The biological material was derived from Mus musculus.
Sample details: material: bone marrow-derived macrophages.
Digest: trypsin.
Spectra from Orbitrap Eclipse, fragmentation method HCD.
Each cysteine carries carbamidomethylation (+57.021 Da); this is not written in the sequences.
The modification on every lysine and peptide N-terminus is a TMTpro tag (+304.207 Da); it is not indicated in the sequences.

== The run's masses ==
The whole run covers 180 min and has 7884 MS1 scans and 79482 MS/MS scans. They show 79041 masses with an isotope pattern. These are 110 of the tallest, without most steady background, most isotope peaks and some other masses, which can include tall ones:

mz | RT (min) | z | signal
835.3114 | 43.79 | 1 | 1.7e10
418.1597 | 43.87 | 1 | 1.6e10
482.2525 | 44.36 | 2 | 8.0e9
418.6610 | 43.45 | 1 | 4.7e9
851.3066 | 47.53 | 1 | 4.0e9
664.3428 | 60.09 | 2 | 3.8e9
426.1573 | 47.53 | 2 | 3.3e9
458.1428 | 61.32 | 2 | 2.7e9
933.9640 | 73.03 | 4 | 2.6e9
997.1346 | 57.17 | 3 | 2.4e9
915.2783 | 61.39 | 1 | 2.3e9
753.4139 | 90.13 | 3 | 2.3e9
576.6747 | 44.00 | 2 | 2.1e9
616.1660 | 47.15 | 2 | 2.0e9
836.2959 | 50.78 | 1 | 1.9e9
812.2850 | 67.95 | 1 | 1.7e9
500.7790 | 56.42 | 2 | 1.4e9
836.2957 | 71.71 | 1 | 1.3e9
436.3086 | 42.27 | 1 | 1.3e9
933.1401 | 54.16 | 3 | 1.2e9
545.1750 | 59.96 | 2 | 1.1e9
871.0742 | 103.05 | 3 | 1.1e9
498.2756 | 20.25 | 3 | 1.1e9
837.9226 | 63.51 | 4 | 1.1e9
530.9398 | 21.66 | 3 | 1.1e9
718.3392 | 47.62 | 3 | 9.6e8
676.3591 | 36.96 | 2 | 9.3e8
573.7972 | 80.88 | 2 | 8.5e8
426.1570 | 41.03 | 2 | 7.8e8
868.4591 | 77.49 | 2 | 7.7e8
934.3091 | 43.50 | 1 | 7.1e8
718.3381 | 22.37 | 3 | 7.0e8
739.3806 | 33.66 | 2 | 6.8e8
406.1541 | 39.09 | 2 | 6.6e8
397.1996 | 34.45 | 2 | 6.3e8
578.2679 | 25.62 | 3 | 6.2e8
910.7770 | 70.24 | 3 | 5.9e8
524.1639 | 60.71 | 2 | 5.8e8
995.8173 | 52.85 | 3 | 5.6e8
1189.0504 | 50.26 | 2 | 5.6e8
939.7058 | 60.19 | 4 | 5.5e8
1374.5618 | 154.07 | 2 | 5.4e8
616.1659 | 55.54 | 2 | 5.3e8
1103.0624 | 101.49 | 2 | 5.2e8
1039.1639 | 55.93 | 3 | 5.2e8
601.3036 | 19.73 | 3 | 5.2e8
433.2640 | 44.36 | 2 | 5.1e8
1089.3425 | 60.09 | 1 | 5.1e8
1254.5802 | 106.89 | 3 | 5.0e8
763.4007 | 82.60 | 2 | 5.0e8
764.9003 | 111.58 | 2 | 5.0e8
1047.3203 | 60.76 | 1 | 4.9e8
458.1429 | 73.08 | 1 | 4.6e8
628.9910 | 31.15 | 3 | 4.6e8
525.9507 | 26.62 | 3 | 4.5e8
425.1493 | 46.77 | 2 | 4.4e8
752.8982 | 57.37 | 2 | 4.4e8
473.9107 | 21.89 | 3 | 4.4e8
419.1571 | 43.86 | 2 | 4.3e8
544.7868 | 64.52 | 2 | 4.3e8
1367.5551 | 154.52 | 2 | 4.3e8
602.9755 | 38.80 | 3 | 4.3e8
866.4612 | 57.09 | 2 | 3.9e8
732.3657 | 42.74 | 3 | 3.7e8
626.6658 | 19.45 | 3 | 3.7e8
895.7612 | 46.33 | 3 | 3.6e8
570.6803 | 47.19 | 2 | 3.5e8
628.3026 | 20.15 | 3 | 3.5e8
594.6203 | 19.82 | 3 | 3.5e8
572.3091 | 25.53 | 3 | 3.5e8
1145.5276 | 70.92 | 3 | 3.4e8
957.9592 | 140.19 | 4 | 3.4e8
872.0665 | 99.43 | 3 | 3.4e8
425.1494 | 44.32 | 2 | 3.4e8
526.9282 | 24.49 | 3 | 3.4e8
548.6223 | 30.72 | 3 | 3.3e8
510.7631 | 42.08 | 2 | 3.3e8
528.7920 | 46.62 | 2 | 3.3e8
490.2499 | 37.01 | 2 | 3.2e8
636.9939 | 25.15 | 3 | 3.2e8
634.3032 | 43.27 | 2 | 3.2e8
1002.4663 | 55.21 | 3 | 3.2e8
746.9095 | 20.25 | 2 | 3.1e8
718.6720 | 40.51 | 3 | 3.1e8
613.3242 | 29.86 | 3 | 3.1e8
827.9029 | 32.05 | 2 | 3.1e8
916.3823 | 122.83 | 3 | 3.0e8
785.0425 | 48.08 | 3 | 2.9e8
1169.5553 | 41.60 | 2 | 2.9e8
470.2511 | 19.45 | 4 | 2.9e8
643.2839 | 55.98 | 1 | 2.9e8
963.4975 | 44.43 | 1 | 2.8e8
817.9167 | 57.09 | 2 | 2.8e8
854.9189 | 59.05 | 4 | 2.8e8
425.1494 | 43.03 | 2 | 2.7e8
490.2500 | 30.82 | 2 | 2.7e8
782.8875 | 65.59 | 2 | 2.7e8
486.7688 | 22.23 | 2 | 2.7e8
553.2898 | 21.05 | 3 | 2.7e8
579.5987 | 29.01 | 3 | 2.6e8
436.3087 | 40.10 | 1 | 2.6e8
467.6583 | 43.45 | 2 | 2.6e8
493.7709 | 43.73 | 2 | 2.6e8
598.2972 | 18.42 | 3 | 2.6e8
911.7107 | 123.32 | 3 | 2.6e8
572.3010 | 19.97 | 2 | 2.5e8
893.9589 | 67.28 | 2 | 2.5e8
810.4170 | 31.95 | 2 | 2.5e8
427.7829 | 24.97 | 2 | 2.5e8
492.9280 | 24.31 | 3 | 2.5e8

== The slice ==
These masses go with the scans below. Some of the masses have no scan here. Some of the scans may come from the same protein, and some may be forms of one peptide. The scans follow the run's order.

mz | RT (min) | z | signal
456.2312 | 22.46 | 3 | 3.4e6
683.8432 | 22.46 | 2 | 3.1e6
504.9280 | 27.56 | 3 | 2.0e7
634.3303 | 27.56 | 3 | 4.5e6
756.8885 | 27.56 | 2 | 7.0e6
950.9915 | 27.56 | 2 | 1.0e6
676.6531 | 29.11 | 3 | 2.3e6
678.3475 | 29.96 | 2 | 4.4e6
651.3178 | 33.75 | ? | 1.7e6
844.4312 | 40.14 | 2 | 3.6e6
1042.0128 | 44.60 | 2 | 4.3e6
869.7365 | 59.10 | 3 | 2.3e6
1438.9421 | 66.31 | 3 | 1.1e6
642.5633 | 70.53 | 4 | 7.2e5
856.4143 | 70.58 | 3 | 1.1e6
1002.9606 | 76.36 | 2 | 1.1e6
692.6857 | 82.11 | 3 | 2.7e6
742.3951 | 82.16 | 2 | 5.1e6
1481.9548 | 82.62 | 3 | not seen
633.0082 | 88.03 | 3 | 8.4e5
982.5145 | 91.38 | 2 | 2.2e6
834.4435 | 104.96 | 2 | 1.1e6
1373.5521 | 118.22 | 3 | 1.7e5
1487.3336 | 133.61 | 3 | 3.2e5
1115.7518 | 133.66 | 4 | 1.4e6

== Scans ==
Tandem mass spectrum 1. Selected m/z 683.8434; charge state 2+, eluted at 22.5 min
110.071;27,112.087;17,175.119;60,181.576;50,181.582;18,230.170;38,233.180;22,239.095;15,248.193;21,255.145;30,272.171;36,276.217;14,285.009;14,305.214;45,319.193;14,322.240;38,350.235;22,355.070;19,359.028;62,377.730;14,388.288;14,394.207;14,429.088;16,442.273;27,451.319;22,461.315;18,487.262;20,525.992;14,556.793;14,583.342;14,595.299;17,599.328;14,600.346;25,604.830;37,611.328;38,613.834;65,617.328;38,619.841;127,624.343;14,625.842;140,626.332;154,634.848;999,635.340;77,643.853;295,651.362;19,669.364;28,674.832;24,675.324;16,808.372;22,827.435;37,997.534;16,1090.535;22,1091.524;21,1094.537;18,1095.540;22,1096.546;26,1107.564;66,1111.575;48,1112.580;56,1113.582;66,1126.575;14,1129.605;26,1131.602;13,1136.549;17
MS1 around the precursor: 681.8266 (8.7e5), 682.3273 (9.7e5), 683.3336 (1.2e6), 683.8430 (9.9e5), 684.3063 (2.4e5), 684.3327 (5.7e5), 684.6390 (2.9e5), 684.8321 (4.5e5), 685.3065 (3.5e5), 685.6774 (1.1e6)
Peptide: HS(+79.97)GTISQPR - 0.70; HSGT(+79.97)ISQPR - 0.30
Ions assigned for the leading candidate: {"110.071": "H immonium", "112.087": "R-NH3 immonium", "175.119": "y1", "255.145": "y2-NH3", "272.171": "y2", "305.214": "intact tag", "442.273": "b1", "487.262": "y4", "600.346": "y5", "669.364": "b4-H3PO4", "674.832": "prec-H2O^2", "675.324": "prec-NH3^2", "827.435": "y8-H3PO4", "997.534": "b7-H3PO4"}

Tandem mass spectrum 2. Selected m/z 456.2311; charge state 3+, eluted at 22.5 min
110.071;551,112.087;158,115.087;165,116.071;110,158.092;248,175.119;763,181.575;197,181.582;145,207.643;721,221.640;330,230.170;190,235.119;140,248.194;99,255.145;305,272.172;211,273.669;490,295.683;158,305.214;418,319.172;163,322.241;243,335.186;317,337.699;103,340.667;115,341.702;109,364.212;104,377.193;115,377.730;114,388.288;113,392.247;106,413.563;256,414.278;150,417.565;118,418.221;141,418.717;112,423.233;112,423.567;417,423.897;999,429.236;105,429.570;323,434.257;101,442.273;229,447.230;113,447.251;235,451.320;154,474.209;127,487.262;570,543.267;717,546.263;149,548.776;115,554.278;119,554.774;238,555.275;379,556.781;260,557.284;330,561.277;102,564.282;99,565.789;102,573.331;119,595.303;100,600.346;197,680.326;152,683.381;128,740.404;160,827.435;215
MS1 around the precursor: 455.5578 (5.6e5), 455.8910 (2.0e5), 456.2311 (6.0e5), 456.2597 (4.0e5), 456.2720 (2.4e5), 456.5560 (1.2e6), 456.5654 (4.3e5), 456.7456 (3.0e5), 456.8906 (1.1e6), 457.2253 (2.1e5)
Peptide: HSGT(+79.97)ISQPR - 0.95
Ions assigned: {"110.071": "H immonium", "112.087": "R-NH3 immonium", "158.092": "y1-NH3", "175.119": "y1", "221.640": "b1^2", "255.145": "y2-NH3", "272.172": "y2", "305.214": "intact tag", "335.186": "b4-H3PO4^2", "414.278": "a1", "442.273": "b1", "487.262": "y4", "600.346": "y5", "683.381": "y6-H3PO4", "740.404": "y7-H3PO4", "827.435": "y8-H3PO4"}

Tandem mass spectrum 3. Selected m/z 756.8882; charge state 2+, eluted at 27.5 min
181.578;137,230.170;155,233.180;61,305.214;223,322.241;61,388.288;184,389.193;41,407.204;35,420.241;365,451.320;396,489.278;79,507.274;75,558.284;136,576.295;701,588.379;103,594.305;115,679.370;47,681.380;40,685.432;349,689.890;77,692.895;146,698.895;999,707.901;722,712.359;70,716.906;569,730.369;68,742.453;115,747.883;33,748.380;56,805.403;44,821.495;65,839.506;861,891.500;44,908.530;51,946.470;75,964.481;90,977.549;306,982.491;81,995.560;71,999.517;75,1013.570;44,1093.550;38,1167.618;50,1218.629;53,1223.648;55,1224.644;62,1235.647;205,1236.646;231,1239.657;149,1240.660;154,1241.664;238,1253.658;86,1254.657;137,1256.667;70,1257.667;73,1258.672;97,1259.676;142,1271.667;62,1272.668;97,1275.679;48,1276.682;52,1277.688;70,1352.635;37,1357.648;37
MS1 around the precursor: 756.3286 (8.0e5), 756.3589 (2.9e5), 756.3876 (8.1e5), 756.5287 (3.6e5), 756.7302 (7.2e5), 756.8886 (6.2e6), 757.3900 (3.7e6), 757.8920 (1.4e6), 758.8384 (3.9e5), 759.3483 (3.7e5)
Peptide: DSS(+79.97)PGPHK - 0.99
Ions assigned: {"305.214": "intact tag", "389.193": "internal PGPH", "420.241": "b1", "451.320": "y1", "507.274": "b2", "576.295": "b3-H3PO4", "588.379": "y2", "685.432": "y3", "707.901": "prec-H3PO4^2", "730.369": "b5-H3PO4", "742.453": "y4", "747.883": "prec-H2O^2", "748.380": "prec-NH3^2", "839.506": "y5", "908.530": "y6-H3PO4", "964.481": "b7-H3PO4", "995.560": "y7-H3PO4"}

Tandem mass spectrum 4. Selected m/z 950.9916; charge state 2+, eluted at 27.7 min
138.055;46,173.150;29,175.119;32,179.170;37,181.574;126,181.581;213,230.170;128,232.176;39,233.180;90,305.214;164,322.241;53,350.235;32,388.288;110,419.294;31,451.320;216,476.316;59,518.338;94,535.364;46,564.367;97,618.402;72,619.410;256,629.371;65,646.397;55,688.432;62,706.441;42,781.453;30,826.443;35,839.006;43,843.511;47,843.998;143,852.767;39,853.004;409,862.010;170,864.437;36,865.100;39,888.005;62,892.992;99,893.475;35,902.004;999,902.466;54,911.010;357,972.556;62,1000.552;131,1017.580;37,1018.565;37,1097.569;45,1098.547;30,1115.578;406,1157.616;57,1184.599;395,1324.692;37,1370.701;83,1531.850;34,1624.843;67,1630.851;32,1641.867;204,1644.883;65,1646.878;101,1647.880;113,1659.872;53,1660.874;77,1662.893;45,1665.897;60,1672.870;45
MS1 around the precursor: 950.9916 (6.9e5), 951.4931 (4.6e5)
Peptide: GRQPGAEDS(+79.97)PAK - 0.99
Ions assigned: {"305.214": "intact tag", "451.320": "y1", "518.338": "b2", "618.402": "a3", "619.410": "y3", "629.371": "b3-NH3", "646.397": "b3", "688.432": "y4-H3PO4", "902.004": "prec-H3PO4^2", "972.556": "a7", "1000.552": "b7", "1097.569": "b8-H2O", "1098.547": "b8-NH3", "1115.578": "b8", "1157.616": "y9-H3PO4", "1184.599": "b9-H3PO4"}

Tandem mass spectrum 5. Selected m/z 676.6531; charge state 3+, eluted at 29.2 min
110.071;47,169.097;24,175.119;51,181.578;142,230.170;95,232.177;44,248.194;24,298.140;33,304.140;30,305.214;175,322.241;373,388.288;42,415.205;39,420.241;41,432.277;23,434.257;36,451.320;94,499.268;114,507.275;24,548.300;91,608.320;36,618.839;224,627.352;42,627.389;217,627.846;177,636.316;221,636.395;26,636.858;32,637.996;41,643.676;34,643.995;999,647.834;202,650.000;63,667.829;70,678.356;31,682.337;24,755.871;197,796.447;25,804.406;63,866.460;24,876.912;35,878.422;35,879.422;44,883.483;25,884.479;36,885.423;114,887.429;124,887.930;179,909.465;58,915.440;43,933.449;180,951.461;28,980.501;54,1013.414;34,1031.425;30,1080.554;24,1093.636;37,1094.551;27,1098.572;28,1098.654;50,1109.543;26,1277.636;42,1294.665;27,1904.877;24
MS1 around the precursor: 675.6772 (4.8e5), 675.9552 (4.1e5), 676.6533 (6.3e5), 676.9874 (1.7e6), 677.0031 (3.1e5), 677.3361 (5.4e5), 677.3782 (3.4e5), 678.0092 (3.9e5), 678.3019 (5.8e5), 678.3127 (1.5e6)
Peptide: DSEPAEAGGIQRGNS(+79.97)R - 0.90
Ions assigned: {"169.097": "internal PA", "175.119": "y1", "298.140": "internal EPA", "305.214": "intact tag", "415.205": "y4-H3PO4", "420.241": "b1", "499.268": "y10-H3PO4^2", "507.275": "b2", "608.320": "a3", "636.316": "b3", "643.995": "prec-H3PO4^3", "647.834": "y13-H3PO4^2", "755.871": "y15-H3PO4^2", "804.406": "b5", "915.440": "b6-H2O", "933.449": "b6", "1294.665": "y13-H3PO4"}

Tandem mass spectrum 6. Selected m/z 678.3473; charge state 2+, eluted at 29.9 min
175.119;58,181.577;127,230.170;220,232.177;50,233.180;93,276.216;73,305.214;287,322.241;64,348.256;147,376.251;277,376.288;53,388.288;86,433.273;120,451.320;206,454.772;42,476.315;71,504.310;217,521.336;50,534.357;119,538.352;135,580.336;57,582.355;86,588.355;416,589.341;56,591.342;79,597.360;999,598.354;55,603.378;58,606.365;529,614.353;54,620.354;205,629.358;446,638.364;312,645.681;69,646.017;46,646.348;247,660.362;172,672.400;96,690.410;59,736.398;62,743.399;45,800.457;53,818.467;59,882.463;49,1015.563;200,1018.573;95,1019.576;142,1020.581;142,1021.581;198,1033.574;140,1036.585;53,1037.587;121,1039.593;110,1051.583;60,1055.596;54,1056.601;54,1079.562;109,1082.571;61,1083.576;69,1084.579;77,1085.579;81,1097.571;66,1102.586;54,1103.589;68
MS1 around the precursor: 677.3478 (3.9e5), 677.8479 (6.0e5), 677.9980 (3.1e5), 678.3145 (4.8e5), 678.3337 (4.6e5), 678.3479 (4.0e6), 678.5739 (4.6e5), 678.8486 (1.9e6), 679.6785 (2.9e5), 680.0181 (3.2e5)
Peptide: AGASS(+79.97)M(+15.99)K - 0.95
Ions assigned: {"305.214": "intact tag", "348.256": "a1", "376.251": "b1", "433.273": "b2", "451.320": "y1", "476.315": "a3", "504.310": "b3", "534.357": "y2-CH4SO", "591.342": "b4", "598.354": "y2", "629.358": "prec-H3PO4^2", "646.348": "prec-CH4SO^2", "660.362": "b5-H3PO4", "882.463": "y6-H3PO4"}

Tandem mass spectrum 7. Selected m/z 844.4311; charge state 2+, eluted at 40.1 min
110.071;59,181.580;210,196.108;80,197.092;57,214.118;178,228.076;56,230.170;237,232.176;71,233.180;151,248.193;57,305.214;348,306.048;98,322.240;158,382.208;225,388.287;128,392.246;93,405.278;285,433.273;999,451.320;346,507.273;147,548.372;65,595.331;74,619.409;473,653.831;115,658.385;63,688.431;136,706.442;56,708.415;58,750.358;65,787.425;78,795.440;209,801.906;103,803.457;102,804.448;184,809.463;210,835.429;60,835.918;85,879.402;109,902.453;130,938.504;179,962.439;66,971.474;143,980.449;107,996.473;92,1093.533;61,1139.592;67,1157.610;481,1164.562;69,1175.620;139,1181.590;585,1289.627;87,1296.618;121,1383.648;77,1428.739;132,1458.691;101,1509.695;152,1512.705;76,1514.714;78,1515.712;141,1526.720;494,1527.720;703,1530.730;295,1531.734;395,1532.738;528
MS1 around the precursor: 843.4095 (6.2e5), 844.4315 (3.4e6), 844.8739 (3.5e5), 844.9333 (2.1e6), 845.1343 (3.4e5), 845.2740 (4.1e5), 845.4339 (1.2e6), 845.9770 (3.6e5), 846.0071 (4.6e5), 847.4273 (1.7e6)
Relative to scan 4, this peptide measures about 213.12 Da lighter. The peaks in common include that scan's y1 and y3. Moved by the same mass: scan 4's b3 to 433.273 (b1 here), b7 to 787.425 (b5 here), b8 to 902.453 (b6 here).
Peptide: QPGAEDS(+79.97)PAK - 0.99
Ions assigned: {"305.214": "intact tag", "405.278": "a1", "433.273": "b1", "451.320": "y1", "619.409": "y3", "658.385": "b4", "688.431": "y4-H3PO4", "787.425": "b5", "795.440": "prec-H3PO4^2", "803.457": "y5-H3PO4", "835.429": "prec-H2O^2", "835.918": "prec-NH3^2", "902.453": "b6", "971.474": "b7-H3PO4", "1157.610": "y9-H3PO4"}

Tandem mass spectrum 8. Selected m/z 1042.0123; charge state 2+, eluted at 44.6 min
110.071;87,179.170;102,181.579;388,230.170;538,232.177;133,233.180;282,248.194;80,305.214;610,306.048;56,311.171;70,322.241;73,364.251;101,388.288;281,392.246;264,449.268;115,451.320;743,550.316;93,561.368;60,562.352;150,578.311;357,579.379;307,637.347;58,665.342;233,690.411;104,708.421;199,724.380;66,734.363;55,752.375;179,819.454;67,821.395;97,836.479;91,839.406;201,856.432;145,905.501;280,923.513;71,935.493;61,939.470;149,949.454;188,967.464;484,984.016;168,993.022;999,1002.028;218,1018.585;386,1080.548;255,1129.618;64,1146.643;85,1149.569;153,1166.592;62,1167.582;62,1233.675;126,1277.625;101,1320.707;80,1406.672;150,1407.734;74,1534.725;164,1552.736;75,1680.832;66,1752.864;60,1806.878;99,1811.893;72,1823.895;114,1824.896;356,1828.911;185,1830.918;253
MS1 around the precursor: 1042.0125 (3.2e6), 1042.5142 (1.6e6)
Peptide: SGESSSQLS(+79.97)QEQK - 0.99
Ions assigned: {"305.214": "intact tag", "364.251": "a1", "392.246": "b1", "449.268": "b2", "451.320": "y1", "550.316": "a3", "561.368": "y2-H2O", "562.352": "y2-NH3", "578.311": "b3", "579.379": "y2", "637.347": "a4", "665.342": "b4", "690.411": "y3-H2O", "708.421": "y3", "724.380": "a5", "734.363": "b5-H2O", "752.375": "b5", "819.454": "y4-NH3", "821.395": "b6-H2O", "836.479": "y4", "839.406": "b6", "905.501": "y5-H3PO4", "939.470": "a7", "949.454": "b7-H2O", "967.464": "b7", "993.022": "prec-H3PO4^2", "1018.585": "y6-H3PO4", "1080.548": "b8", "1146.643": "y7-H3PO4", "1149.569": "b9-H3PO4", "1233.675": "y8-H3PO4", "1277.625": "b10-H3PO4", "1320.707": "y9-H3PO4", "1406.672": "b11-H3PO4", "1407.734": "y10-H3PO4", "1534.725": "b12-H3PO4"}

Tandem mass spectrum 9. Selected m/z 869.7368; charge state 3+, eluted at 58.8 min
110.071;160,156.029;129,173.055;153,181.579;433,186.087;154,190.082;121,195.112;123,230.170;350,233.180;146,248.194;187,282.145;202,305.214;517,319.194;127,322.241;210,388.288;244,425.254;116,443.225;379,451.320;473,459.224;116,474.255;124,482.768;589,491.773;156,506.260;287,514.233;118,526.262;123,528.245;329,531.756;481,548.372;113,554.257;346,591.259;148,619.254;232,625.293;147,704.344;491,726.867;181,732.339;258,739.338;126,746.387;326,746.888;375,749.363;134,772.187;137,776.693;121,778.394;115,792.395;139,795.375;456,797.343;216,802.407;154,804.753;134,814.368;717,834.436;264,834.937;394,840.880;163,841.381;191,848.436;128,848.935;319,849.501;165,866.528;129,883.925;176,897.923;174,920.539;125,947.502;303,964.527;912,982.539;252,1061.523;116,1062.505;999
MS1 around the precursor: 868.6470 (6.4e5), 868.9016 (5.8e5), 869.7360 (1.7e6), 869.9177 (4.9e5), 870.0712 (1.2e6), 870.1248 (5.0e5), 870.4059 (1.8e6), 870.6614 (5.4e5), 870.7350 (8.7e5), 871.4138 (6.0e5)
Peptide: RRYS(+79.97)DPPTYCLPPSSGQANG - 0.90
Ions assigned: {"173.055": "y2-NH3", "190.082": "y2", "282.145": "internal PPS", "305.214": "intact tag", "425.254": "b4-H3PO4^2", "459.224": "internal PPTY", "482.768": "b5-H3PO4^2", "528.245": "internal PSSGQA", "531.756": "b5^2", "554.257": "internal PPSSGQ", "619.254": "internal PPTYC", "732.339": "internal PPTYCL", "797.343": "y9-NH3", "814.368": "y9", "840.880": "b10^2", "841.381": "b10^2 13C", "848.436": "b11-H3PO4^2", "849.501": "b4-H3PO4", "964.527": "b5-H3PO4", "1062.505": "b5"}

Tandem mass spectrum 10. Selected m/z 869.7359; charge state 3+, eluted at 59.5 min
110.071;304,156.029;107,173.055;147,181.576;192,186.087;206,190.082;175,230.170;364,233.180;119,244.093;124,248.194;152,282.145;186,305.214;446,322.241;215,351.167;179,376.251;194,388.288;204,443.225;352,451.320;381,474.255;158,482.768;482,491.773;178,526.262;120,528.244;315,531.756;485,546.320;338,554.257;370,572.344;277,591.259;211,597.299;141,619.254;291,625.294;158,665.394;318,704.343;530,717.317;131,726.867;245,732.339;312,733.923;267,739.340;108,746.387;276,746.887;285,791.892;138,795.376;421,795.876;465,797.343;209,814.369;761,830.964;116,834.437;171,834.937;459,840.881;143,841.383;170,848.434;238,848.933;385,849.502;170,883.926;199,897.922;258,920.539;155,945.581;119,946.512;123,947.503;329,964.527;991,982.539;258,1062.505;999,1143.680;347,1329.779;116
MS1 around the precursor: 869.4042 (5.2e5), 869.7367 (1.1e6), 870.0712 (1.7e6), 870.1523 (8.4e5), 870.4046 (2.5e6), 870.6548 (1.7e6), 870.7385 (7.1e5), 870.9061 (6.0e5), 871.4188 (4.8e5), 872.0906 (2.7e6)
The same precursor as scan 9. The peaks in common include scan 9's b5, b5^2, b10^2, y2 and y9.
Peptide: RRYS(+79.97)DPPTYCLPPSSGQANG - 0.90
Ions assigned: {"173.055": "y2-NH3", "190.082": "y2", "244.093": "y3-NH3", "282.145": "internal PPS", "305.214": "intact tag", "482.768": "b5-H3PO4^2", "528.244": "internal PSSGQA", "531.756": "b5^2", "554.257": "internal PPSSGQ", "619.254": "internal PPTYC", "717.317": "y8", "732.339": "internal PPTYCL", "791.892": "b10-H3PO4^2", "797.343": "y9-NH3", "814.369": "y9", "840.881": "b10^2", "841.383": "b10^2 13C", "848.434": "b11-H3PO4^2", "848.933": "b11-H3PO4^2 13C", "849.502": "b4-H3PO4", "964.527": "b5-H3PO4", "1062.505": "b5"}

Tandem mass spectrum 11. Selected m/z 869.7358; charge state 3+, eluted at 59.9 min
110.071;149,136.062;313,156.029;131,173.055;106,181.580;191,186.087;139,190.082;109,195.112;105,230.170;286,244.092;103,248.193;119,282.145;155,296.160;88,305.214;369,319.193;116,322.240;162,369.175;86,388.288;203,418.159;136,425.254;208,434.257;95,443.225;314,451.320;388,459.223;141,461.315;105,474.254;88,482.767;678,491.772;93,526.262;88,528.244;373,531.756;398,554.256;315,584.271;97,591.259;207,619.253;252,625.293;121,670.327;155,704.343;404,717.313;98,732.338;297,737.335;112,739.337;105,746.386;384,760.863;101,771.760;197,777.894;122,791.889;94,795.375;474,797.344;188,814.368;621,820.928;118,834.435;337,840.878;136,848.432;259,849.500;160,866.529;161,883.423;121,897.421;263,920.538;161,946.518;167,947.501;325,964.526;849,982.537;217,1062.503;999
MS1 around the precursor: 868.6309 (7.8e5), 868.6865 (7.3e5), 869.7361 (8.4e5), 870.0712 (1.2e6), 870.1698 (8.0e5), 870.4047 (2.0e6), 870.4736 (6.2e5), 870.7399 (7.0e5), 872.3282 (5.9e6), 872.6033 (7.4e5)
The same precursor as scan 10 and at about the same time. The peaks in common include that scan's b5, b5^2, b10^2, y2, y8 and y9.
Peptide: RRYS(+79.97)DPPTYCLPPSSGQANG - 0.90
Ions assigned: {"173.055": "y2-NH3", "190.082": "y2", "244.092": "y3-NH3", "282.145": "internal PPS", "296.160": "internal PPT", "305.214": "intact tag", "369.175": "internal PPSS", "425.254": "b4-H3PO4^2", "459.223": "internal PPTY", "461.315": "b1", "482.767": "b5-H3PO4^2", "528.244": "internal PSSGQA", "531.756": "b5^2", "554.256": "internal PPSSGQ", "619.253": "internal PPTYC", "670.327": "b8-H2O^2", "717.313": "y8", "732.338": "internal PPTYCL", "760.863": "b9^2", "791.889": "b10-H3PO4^2", "797.344": "y9-NH3", "814.368": "y9", "840.878": "b10^2", "848.432": "b11-H3PO4^2", "849.500": "b4-H3PO4", "897.421": "b11^2", "964.526": "b5-H3PO4", "1062.503": "b5"}

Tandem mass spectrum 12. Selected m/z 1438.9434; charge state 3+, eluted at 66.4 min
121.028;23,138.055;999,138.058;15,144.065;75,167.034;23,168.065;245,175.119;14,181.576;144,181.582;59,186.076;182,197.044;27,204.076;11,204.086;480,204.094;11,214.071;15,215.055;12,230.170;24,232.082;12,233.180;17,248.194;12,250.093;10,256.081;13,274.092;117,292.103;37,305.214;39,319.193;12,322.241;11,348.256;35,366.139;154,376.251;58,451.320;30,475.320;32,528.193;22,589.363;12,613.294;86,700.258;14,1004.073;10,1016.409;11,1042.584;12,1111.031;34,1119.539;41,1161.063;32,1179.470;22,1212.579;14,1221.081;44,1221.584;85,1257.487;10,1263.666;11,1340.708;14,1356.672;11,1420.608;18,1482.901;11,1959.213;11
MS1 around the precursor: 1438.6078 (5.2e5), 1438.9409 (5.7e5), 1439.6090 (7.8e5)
Peptide: AVN(+2075.73)QTGALYQCDYSTSR at M+1 - 0.90
Ions assigned: {"138.055": "HexNAc fragment oxonium", "144.065": "HexNAc fragment oxonium", "168.065": "HexNAc-2H2O oxonium", "175.119": "y1", "186.076": "HexNAc-H2O oxonium", "204.086": "HexNAc oxonium", "274.092": "NeuAc-H2O oxonium", "292.103": "NeuAc oxonium", "305.214": "intact tag", "348.256": "a1", "366.139": "HexHexNAc oxonium", "376.251": "b1", "475.320": "b2", "528.193": "Hex2HexNAc oxonium", "589.363": "b3", "613.294": "y5", "1016.409": "y8", "1042.584": "b8-NH3", "1119.539": "Y0^2", "1179.470": "y9", "1221.081": "Y1^2", "1221.584": "Y1^2 13C", "1420.608": "y12"}

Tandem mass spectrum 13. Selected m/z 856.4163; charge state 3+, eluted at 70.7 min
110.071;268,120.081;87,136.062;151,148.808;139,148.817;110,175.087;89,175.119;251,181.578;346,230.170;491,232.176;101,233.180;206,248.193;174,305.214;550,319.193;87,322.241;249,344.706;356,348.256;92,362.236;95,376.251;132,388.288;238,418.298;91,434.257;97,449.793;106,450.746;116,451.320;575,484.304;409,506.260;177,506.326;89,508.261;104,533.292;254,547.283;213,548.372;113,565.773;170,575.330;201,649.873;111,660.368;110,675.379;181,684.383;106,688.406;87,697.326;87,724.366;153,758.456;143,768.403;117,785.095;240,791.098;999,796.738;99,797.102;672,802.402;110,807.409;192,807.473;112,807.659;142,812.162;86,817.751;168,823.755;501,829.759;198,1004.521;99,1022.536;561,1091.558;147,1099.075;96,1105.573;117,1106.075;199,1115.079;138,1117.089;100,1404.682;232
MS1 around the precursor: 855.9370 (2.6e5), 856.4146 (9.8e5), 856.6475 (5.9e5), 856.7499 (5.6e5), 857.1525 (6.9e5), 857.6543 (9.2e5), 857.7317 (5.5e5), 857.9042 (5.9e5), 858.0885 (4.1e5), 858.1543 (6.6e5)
Peptide: GPLGLRS(+79.97)PSES(+79.97)PQHIAATER - 0.90
Ions assigned: {"110.071": "H immonium", "175.119": "y1", "305.214": "intact tag", "362.236": "b1", "449.793": "b6^2", "484.304": "b7-H3PO4^2", "533.292": "b7^2", "547.283": "y5", "660.368": "y6", "724.366": "b11-H3PO4^2", "823.755": "prec-H3PO4^3", "1004.521": "y9-H2O", "1022.536": "y9", "1091.558": "y10-H3PO4", "1404.682": "y13-H3PO4"}

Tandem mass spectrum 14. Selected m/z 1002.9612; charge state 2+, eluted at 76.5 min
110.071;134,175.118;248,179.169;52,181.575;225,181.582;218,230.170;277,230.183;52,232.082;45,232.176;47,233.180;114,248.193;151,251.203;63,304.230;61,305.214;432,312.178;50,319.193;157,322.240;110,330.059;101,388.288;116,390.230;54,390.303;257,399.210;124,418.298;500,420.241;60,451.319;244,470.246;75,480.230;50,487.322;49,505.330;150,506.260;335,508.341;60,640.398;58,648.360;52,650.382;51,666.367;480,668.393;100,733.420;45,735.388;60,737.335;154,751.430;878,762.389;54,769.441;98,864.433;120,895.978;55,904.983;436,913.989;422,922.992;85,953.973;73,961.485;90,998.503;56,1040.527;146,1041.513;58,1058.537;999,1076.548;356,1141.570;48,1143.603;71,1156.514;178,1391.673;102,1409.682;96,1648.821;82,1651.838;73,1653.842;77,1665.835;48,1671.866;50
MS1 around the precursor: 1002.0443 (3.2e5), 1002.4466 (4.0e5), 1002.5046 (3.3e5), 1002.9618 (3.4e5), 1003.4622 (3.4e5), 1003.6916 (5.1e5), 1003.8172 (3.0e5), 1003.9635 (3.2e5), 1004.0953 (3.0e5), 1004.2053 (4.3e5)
Peptide: ISYT(+79.97)PPES(+79.97)PVASHR - 0.99
Ions assigned: {"110.071": "H immonium", "175.118": "y1", "305.214": "intact tag", "312.178": "y2", "390.303": "a1", "399.210": "y3", "418.298": "b1", "470.246": "y4", "487.322": "b2-H2O", "505.330": "b2", "640.398": "a3", "648.360": "y6-H2O", "650.382": "b3-H2O", "666.367": "y6", "668.393": "b3", "735.388": "y7-H3PO4", "751.430": "b4-H3PO4", "864.433": "y8-H3PO4", "953.973": "prec-H3PO4^2", "961.485": "y9-H3PO4", "1058.537": "y10-H3PO4", "1156.514": "y10"}

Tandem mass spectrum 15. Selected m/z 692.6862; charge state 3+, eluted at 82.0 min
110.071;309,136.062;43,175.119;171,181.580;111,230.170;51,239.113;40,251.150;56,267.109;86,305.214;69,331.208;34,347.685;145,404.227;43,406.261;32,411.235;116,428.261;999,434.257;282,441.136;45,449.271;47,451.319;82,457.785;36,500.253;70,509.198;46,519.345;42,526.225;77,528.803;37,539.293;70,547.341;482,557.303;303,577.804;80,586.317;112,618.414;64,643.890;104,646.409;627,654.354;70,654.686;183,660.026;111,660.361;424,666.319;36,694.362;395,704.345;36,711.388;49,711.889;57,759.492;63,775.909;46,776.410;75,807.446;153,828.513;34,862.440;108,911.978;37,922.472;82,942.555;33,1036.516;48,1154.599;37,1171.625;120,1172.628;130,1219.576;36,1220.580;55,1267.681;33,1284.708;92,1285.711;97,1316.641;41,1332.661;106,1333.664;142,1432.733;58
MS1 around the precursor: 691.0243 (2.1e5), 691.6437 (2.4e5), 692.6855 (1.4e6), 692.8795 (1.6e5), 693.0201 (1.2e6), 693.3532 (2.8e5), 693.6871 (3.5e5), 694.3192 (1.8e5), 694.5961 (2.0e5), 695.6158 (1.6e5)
Peptide: ELVLS(+79.97)NNDLHEPGVR - 0.99
Ions assigned: {"110.071": "H immonium", "175.119": "y1", "239.113": "internal HE-CO", "251.150": "internal LH", "267.109": "internal HE", "305.214": "intact tag", "331.208": "y3", "347.685": "y6^2", "404.227": "y7^2", "406.261": "a1", "411.235": "y4-NH3", "428.261": "y4", "434.257": "b1", "519.345": "a2", "539.293": "y5-H2O", "547.341": "b2", "557.303": "y5", "618.414": "a3", "646.409": "b3", "660.026": "prec-H3PO4^3", "694.362": "y6", "711.388": "b10-H3PO4^2", "711.889": "b10-H3PO4^2 13C", "759.492": "b4", "775.909": "b11-H3PO4^2", "776.410": "b11-H3PO4^2 13C", "807.446": "y7", "828.513": "b5-H3PO4", "922.472": "y8", "942.555": "b6-H3PO4", "1036.516": "y9", "1171.625": "b8-H3PO4", "1172.628": "b8-H3PO4 13C", "1219.576": "y11-H3PO4", "1284.708": "b9-H3PO4", "1285.711": "b9-H3PO4 13C", "1332.661": "y12-H3PO4", "1333.664": "y12-H3PO4 13C"}

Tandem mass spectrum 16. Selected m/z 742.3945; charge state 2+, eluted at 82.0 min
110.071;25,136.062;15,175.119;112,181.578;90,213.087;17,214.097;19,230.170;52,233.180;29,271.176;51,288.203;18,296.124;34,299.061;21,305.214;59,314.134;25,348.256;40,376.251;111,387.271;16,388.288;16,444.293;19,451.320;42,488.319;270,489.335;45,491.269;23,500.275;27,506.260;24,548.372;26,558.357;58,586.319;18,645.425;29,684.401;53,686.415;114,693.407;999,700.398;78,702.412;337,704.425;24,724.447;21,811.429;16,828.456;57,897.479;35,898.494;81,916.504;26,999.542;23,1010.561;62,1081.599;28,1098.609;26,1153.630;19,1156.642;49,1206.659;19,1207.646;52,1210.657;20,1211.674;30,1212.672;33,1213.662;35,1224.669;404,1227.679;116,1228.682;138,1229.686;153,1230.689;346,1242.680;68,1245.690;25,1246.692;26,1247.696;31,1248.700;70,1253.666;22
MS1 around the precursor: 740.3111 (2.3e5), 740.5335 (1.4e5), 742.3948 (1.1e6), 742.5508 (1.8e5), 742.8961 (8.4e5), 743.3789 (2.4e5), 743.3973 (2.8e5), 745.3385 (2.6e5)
Peptide: ALS(+79.97)QPDTVLR - 0.99
Ions assigned: {"175.119": "y1", "213.087": "internal PD", "271.176": "y2-NH3", "288.203": "y2", "296.124": "internal PDT-H2O", "305.214": "intact tag", "314.134": "internal PDT", "348.256": "a1", "376.251": "b1", "387.271": "y3", "488.319": "y4", "489.335": "b2", "558.357": "b3-H3PO4", "586.319": "y5-NH3", "686.415": "b4-H3PO4", "693.407": "prec-H3PO4^2", "700.398": "y6", "811.429": "y7-NH3", "828.456": "y7", "897.479": "y8-H3PO4", "898.494": "b6-H3PO4", "999.542": "b7-H3PO4", "1010.561": "y9-H3PO4", "1098.609": "b8-H3PO4"}

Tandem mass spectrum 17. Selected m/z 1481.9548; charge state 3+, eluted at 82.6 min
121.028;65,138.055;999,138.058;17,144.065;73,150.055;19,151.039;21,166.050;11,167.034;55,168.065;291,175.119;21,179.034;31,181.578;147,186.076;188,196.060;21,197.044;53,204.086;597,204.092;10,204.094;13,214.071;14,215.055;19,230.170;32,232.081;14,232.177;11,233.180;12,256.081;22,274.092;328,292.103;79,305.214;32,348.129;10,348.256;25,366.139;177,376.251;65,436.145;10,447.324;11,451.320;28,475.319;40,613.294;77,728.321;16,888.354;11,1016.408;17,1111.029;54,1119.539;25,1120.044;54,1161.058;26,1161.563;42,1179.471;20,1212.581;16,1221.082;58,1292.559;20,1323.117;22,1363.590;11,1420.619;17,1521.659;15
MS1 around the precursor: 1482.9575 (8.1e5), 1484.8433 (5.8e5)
Peptide: AVN(+2204.77)QTGALYQCDYSTSR at M+1 - 0.90
Ions assigned: {"138.055": "HexNAc fragment oxonium", "144.065": "HexNAc fragment oxonium", "168.065": "HexNAc-2H2O oxonium", "175.119": "y1", "186.076": "HexNAc-H2O oxonium", "204.086": "HexNAc oxonium", "274.092": "NeuAc-H2O oxonium", "292.103": "NeuAc oxonium", "305.214": "intact tag", "348.256": "a1", "366.139": "HexHexNAc oxonium", "376.251": "b1", "447.324": "a2", "475.319": "b2", "613.294": "y5", "728.321": "y6", "888.354": "y7", "1016.408": "y8", "1119.539": "Y0^2", "1120.044": "Y0^2 13C", "1179.471": "y9", "1221.082": "Y1^2", "1292.559": "y10", "1363.590": "y11", "1420.619": "y12", "1521.659": "y13"}

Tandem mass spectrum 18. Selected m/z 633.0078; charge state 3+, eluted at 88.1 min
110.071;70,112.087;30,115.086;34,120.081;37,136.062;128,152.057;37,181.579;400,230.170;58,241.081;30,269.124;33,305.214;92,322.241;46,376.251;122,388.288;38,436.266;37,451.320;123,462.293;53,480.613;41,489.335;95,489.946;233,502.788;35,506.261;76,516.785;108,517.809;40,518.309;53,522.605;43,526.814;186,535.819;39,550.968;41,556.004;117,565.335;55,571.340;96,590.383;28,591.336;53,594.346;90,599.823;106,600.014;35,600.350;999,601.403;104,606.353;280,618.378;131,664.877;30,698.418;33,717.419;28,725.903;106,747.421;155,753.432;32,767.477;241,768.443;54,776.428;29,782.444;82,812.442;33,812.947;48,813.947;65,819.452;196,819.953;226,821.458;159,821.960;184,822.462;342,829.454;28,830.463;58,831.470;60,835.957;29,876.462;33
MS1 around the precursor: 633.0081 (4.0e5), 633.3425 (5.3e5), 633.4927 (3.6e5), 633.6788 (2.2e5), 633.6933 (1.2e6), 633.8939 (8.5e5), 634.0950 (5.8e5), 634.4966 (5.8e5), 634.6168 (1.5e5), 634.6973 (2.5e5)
Peptide: ALEEERPS(+79.97)LRIIS - 0.99
Ions assigned: {"112.087": "R-NH3 immonium", "305.214": "intact tag", "376.251": "b1", "462.293": "y8-H3PO4^2", "489.335": "b2", "516.785": "b6^2", "526.814": "y9-H3PO4^2", "590.383": "a3", "591.336": "y10-H3PO4^2", "599.823": "b8-H3PO4^2", "600.350": "prec-H3PO4^3", "601.403": "y5", "618.378": "b3", "747.421": "b4", "767.477": "y7-H3PO4", "876.462": "b5"}

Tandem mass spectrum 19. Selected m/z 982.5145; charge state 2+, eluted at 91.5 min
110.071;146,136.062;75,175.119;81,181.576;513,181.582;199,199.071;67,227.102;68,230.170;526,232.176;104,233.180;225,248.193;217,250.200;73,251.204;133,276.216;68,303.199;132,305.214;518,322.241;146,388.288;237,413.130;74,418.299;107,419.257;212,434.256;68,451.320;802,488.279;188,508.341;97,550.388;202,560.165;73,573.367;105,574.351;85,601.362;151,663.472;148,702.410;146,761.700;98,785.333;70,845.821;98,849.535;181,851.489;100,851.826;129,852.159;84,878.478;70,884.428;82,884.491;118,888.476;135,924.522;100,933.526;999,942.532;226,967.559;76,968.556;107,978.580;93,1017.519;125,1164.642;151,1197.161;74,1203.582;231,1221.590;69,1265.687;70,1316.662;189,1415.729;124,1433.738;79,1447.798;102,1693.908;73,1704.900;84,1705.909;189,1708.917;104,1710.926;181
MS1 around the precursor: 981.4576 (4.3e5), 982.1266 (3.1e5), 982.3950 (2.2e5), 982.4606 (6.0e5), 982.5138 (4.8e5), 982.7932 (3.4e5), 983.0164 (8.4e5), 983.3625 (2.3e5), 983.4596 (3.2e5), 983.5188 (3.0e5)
Peptide: NS(+79.97)LTGEEGELVK - 0.98
Ions assigned: {"305.214": "intact tag", "419.257": "b1", "451.320": "y1", "488.279": "b2-H3PO4", "550.388": "y2", "601.362": "b3-H3PO4", "663.472": "y3", "702.410": "b4-H3PO4", "849.535": "y5", "888.476": "b6-H3PO4", "933.526": "prec-H3PO4^2", "978.580": "y6", "1017.519": "b7-H3PO4", "1164.642": "y8", "1203.582": "b9-H3PO4", "1265.687": "y9", "1316.662": "b10-H3PO4", "1415.729": "b11-H3PO4", "1447.798": "y11-H3PO4"}

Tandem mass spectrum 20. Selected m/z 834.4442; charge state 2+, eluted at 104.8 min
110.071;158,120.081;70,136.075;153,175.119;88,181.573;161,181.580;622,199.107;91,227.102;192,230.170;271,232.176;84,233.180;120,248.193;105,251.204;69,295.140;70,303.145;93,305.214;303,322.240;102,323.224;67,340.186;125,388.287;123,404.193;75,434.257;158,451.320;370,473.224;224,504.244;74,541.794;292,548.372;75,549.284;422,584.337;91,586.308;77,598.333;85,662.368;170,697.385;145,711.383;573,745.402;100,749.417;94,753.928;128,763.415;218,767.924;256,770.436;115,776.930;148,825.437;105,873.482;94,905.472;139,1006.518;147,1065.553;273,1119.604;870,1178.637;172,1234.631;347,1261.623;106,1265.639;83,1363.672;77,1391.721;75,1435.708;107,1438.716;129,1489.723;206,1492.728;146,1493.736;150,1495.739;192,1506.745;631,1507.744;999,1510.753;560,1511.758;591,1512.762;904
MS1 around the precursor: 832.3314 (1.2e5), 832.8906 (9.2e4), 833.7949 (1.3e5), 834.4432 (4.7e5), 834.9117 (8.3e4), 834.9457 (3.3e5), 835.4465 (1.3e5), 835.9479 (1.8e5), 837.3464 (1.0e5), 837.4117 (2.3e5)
Peptide: EDITYRLPELD - 0.99
Ions assigned: {"136.075": "Y immonium", "305.214": "intact tag", "340.186": "internal LPE", "434.257": "b1", "473.224": "y4", "541.794": "b6^2", "549.284": "b2", "586.308": "y5", "598.333": "b7^2", "662.368": "b3", "711.383": "b9^2", "745.402": "b4-H2O", "763.415": "b4", "767.924": "b10^2", "825.437": "prec-H2O^2", "905.472": "y7", "1006.518": "y8", "1065.553": "b6-NH3", "1119.604": "y9", "1178.637": "b7-NH3", "1234.631": "y10"}

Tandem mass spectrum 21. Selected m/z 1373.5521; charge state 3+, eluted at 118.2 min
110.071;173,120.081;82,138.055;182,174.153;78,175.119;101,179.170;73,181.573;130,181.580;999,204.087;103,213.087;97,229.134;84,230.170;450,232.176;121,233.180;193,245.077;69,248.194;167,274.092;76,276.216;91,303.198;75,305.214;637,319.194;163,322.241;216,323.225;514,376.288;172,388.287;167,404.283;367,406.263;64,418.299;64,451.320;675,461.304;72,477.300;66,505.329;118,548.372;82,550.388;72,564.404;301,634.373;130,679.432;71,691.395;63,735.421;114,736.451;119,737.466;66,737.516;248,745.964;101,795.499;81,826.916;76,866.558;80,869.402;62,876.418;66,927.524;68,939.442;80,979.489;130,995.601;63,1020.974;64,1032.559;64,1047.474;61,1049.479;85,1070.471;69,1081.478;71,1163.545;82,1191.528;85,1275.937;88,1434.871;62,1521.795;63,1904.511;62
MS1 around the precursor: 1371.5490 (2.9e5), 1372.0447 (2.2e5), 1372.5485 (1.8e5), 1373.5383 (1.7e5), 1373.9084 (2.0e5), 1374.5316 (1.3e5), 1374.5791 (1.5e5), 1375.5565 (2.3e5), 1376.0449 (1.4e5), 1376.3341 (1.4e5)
Peptide: no confident match

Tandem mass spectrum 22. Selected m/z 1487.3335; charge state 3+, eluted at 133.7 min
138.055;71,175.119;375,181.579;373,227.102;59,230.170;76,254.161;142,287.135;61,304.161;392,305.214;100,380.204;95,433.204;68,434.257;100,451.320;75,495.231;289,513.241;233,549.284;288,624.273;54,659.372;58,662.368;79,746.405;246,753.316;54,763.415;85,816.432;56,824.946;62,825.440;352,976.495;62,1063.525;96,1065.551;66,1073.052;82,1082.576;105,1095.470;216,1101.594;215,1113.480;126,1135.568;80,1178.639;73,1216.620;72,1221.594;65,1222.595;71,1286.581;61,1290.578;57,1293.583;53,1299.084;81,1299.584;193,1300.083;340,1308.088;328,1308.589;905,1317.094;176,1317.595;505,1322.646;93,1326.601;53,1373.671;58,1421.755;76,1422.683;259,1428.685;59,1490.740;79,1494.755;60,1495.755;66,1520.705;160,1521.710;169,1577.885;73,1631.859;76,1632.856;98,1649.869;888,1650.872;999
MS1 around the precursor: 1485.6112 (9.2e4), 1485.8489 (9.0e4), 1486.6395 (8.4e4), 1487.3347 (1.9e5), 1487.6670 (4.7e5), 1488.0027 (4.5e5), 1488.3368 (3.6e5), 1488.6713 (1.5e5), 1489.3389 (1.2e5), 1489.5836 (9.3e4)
Relative to scan 20, the neutral mass is about 2792.10 Da heavier. Recurring here: that scan's b1, b2, b3 and b4.
Peptide: EDITYRLPELDPRGS(+79.97)DEENLDS(+79.97)ETSASTESLLEER - 0.90; EDITYRLPELDPRGS(+79.97)DEENLDSET(+79.97)SASTESLLEER - 0.05
Ions assigned for the leading candidate: {"175.119": "y1", "287.135": "y2-NH3", "304.161": "y2", "305.214": "intact tag", "433.204": "y3", "434.257": "b1", "549.284": "b2", "659.372": "y5", "662.368": "b3", "746.405": "y6", "763.415": "b4", "816.432": "b11-H2O^2", "825.440": "b11^2", "976.495": "y8", "1063.525": "y9", "1065.551": "b6-NH3", "1082.576": "b6", "1178.639": "b7-NH3", "1221.594": "y11", "1222.595": "y11 13C", "1299.084": "b19-NH3^2", "1299.584": "b19-NH3^2 13C", "1300.083": "b19-NH3^2 13C2", "1322.646": "y12", "1421.755": "b9", "1520.705": "y14-H3PO4", "1521.710": "y14-H3PO4 13C", "1631.859": "b11-H2O", "1632.856": "b11-NH3", "1649.869": "b11", "1650.872": "b11 13C"}

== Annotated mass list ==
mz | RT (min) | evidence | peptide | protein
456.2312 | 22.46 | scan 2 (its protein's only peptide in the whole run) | HSGT(+79.97)ISQPR | Bltp2 (rests on one peptide)
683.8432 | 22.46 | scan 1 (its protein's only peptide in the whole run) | HS(+79.97)GTISQPR (site uncertain) | Bltp2 (rests on one peptide)
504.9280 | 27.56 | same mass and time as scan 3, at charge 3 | DSS(+79.97)PGPHK | Zfyve26
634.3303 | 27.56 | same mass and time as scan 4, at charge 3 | GRQPGAEDS(+79.97)PAK | Sgpp1
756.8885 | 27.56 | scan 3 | DSS(+79.97)PGPHK | Zfyve26
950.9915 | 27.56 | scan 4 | GRQPGAEDS(+79.97)PAK | Sgpp1
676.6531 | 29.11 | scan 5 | DSEPAEAGGIQRGNS(+79.97)R | Snx9
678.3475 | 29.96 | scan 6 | AGASS(+79.97)M(+15.99)K | Snx9
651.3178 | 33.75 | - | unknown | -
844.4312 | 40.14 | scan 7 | QPGAEDS(+79.97)PAK | Sgpp1
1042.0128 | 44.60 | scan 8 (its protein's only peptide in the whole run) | SGESSSQLS(+79.97)QEQK | Ppp1r21 (rests on one peptide)
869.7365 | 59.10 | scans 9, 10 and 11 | RRYS(+79.97)DPPTYCLPPSSGQANG | Myo9b
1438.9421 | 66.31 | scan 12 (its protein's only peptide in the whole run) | AVN(+2075.73)QTGALYQCDYSTSR at M+1 | Itgam (rests on one peptide)
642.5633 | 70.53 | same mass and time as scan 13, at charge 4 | GPLGLRS(+79.97)PSES(+79.97)PQHIAATER | Zfyve26
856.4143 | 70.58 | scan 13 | GPLGLRS(+79.97)PSES(+79.97)PQHIAATER | Zfyve26
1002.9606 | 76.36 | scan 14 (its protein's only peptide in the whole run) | ISYT(+79.97)PPES(+79.97)PVASHR | Etv6 (rests on one peptide)
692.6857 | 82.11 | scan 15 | ELVLS(+79.97)NNDLHEPGVR | Rnh1
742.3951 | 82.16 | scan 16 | ALS(+79.97)QPDTVLR | Rnh1
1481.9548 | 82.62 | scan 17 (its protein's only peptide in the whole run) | AVN(+2204.77)QTGALYQCDYSTSR at M+1 | Itgam (rests on one peptide)
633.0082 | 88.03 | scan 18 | ALEEERPS(+79.97)LRIIS | Rnh1
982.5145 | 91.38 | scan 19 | NS(+79.97)LTGEEGELVK | Sgpp1
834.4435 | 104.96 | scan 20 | EDITYRLPELD | Myo9b
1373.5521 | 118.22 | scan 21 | unknown | -
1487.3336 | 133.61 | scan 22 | EDITYRLPELDPRGS(+79.97)DEENLDS(+79.97)ETSASTESLLEER (site uncertain) | Myo9b
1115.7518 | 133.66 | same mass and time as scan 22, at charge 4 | EDITYRLPELDPRGS(+79.97)DEENLDS(+79.97)ETSASTESLLEER (site uncertain) | Myo9b

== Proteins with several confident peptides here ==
- Scans 3 and 13: 2 peptides of Zinc finger FYVE domain-containing protein 26 (Zfyve26, Q5DU37). These scans cover residues 599-618 and 644-651 of its 2529 residues.
- Scans 4, 7 and 19: 3 peptides of Sphingosine-1-phosphate phosphatase 1 (Sgpp1, Q9JI99). These scans cover residues 57-68 and 100-111 of its 430 residues.
- Scans 5 and 6: 2 peptides of Sorting nexin-9 (Snx9, Q91VH2). These scans cover residues 180-202 of its 595 residues.
- Scans 9, 10, 11, 20 and 22: 3 peptides of Unconventional myosin-IXb (Myo9b, Q9QY06). These scans cover residues 1935-1969 and 2095-2114 of its 2114 residues.
- Scans 15, 16 and 18: 3 peptides of Ribonuclease inhibitor (Rnh1, Q91VI7). These scans cover residues 169-183, 359-368 and 444-456 of its 456 residues.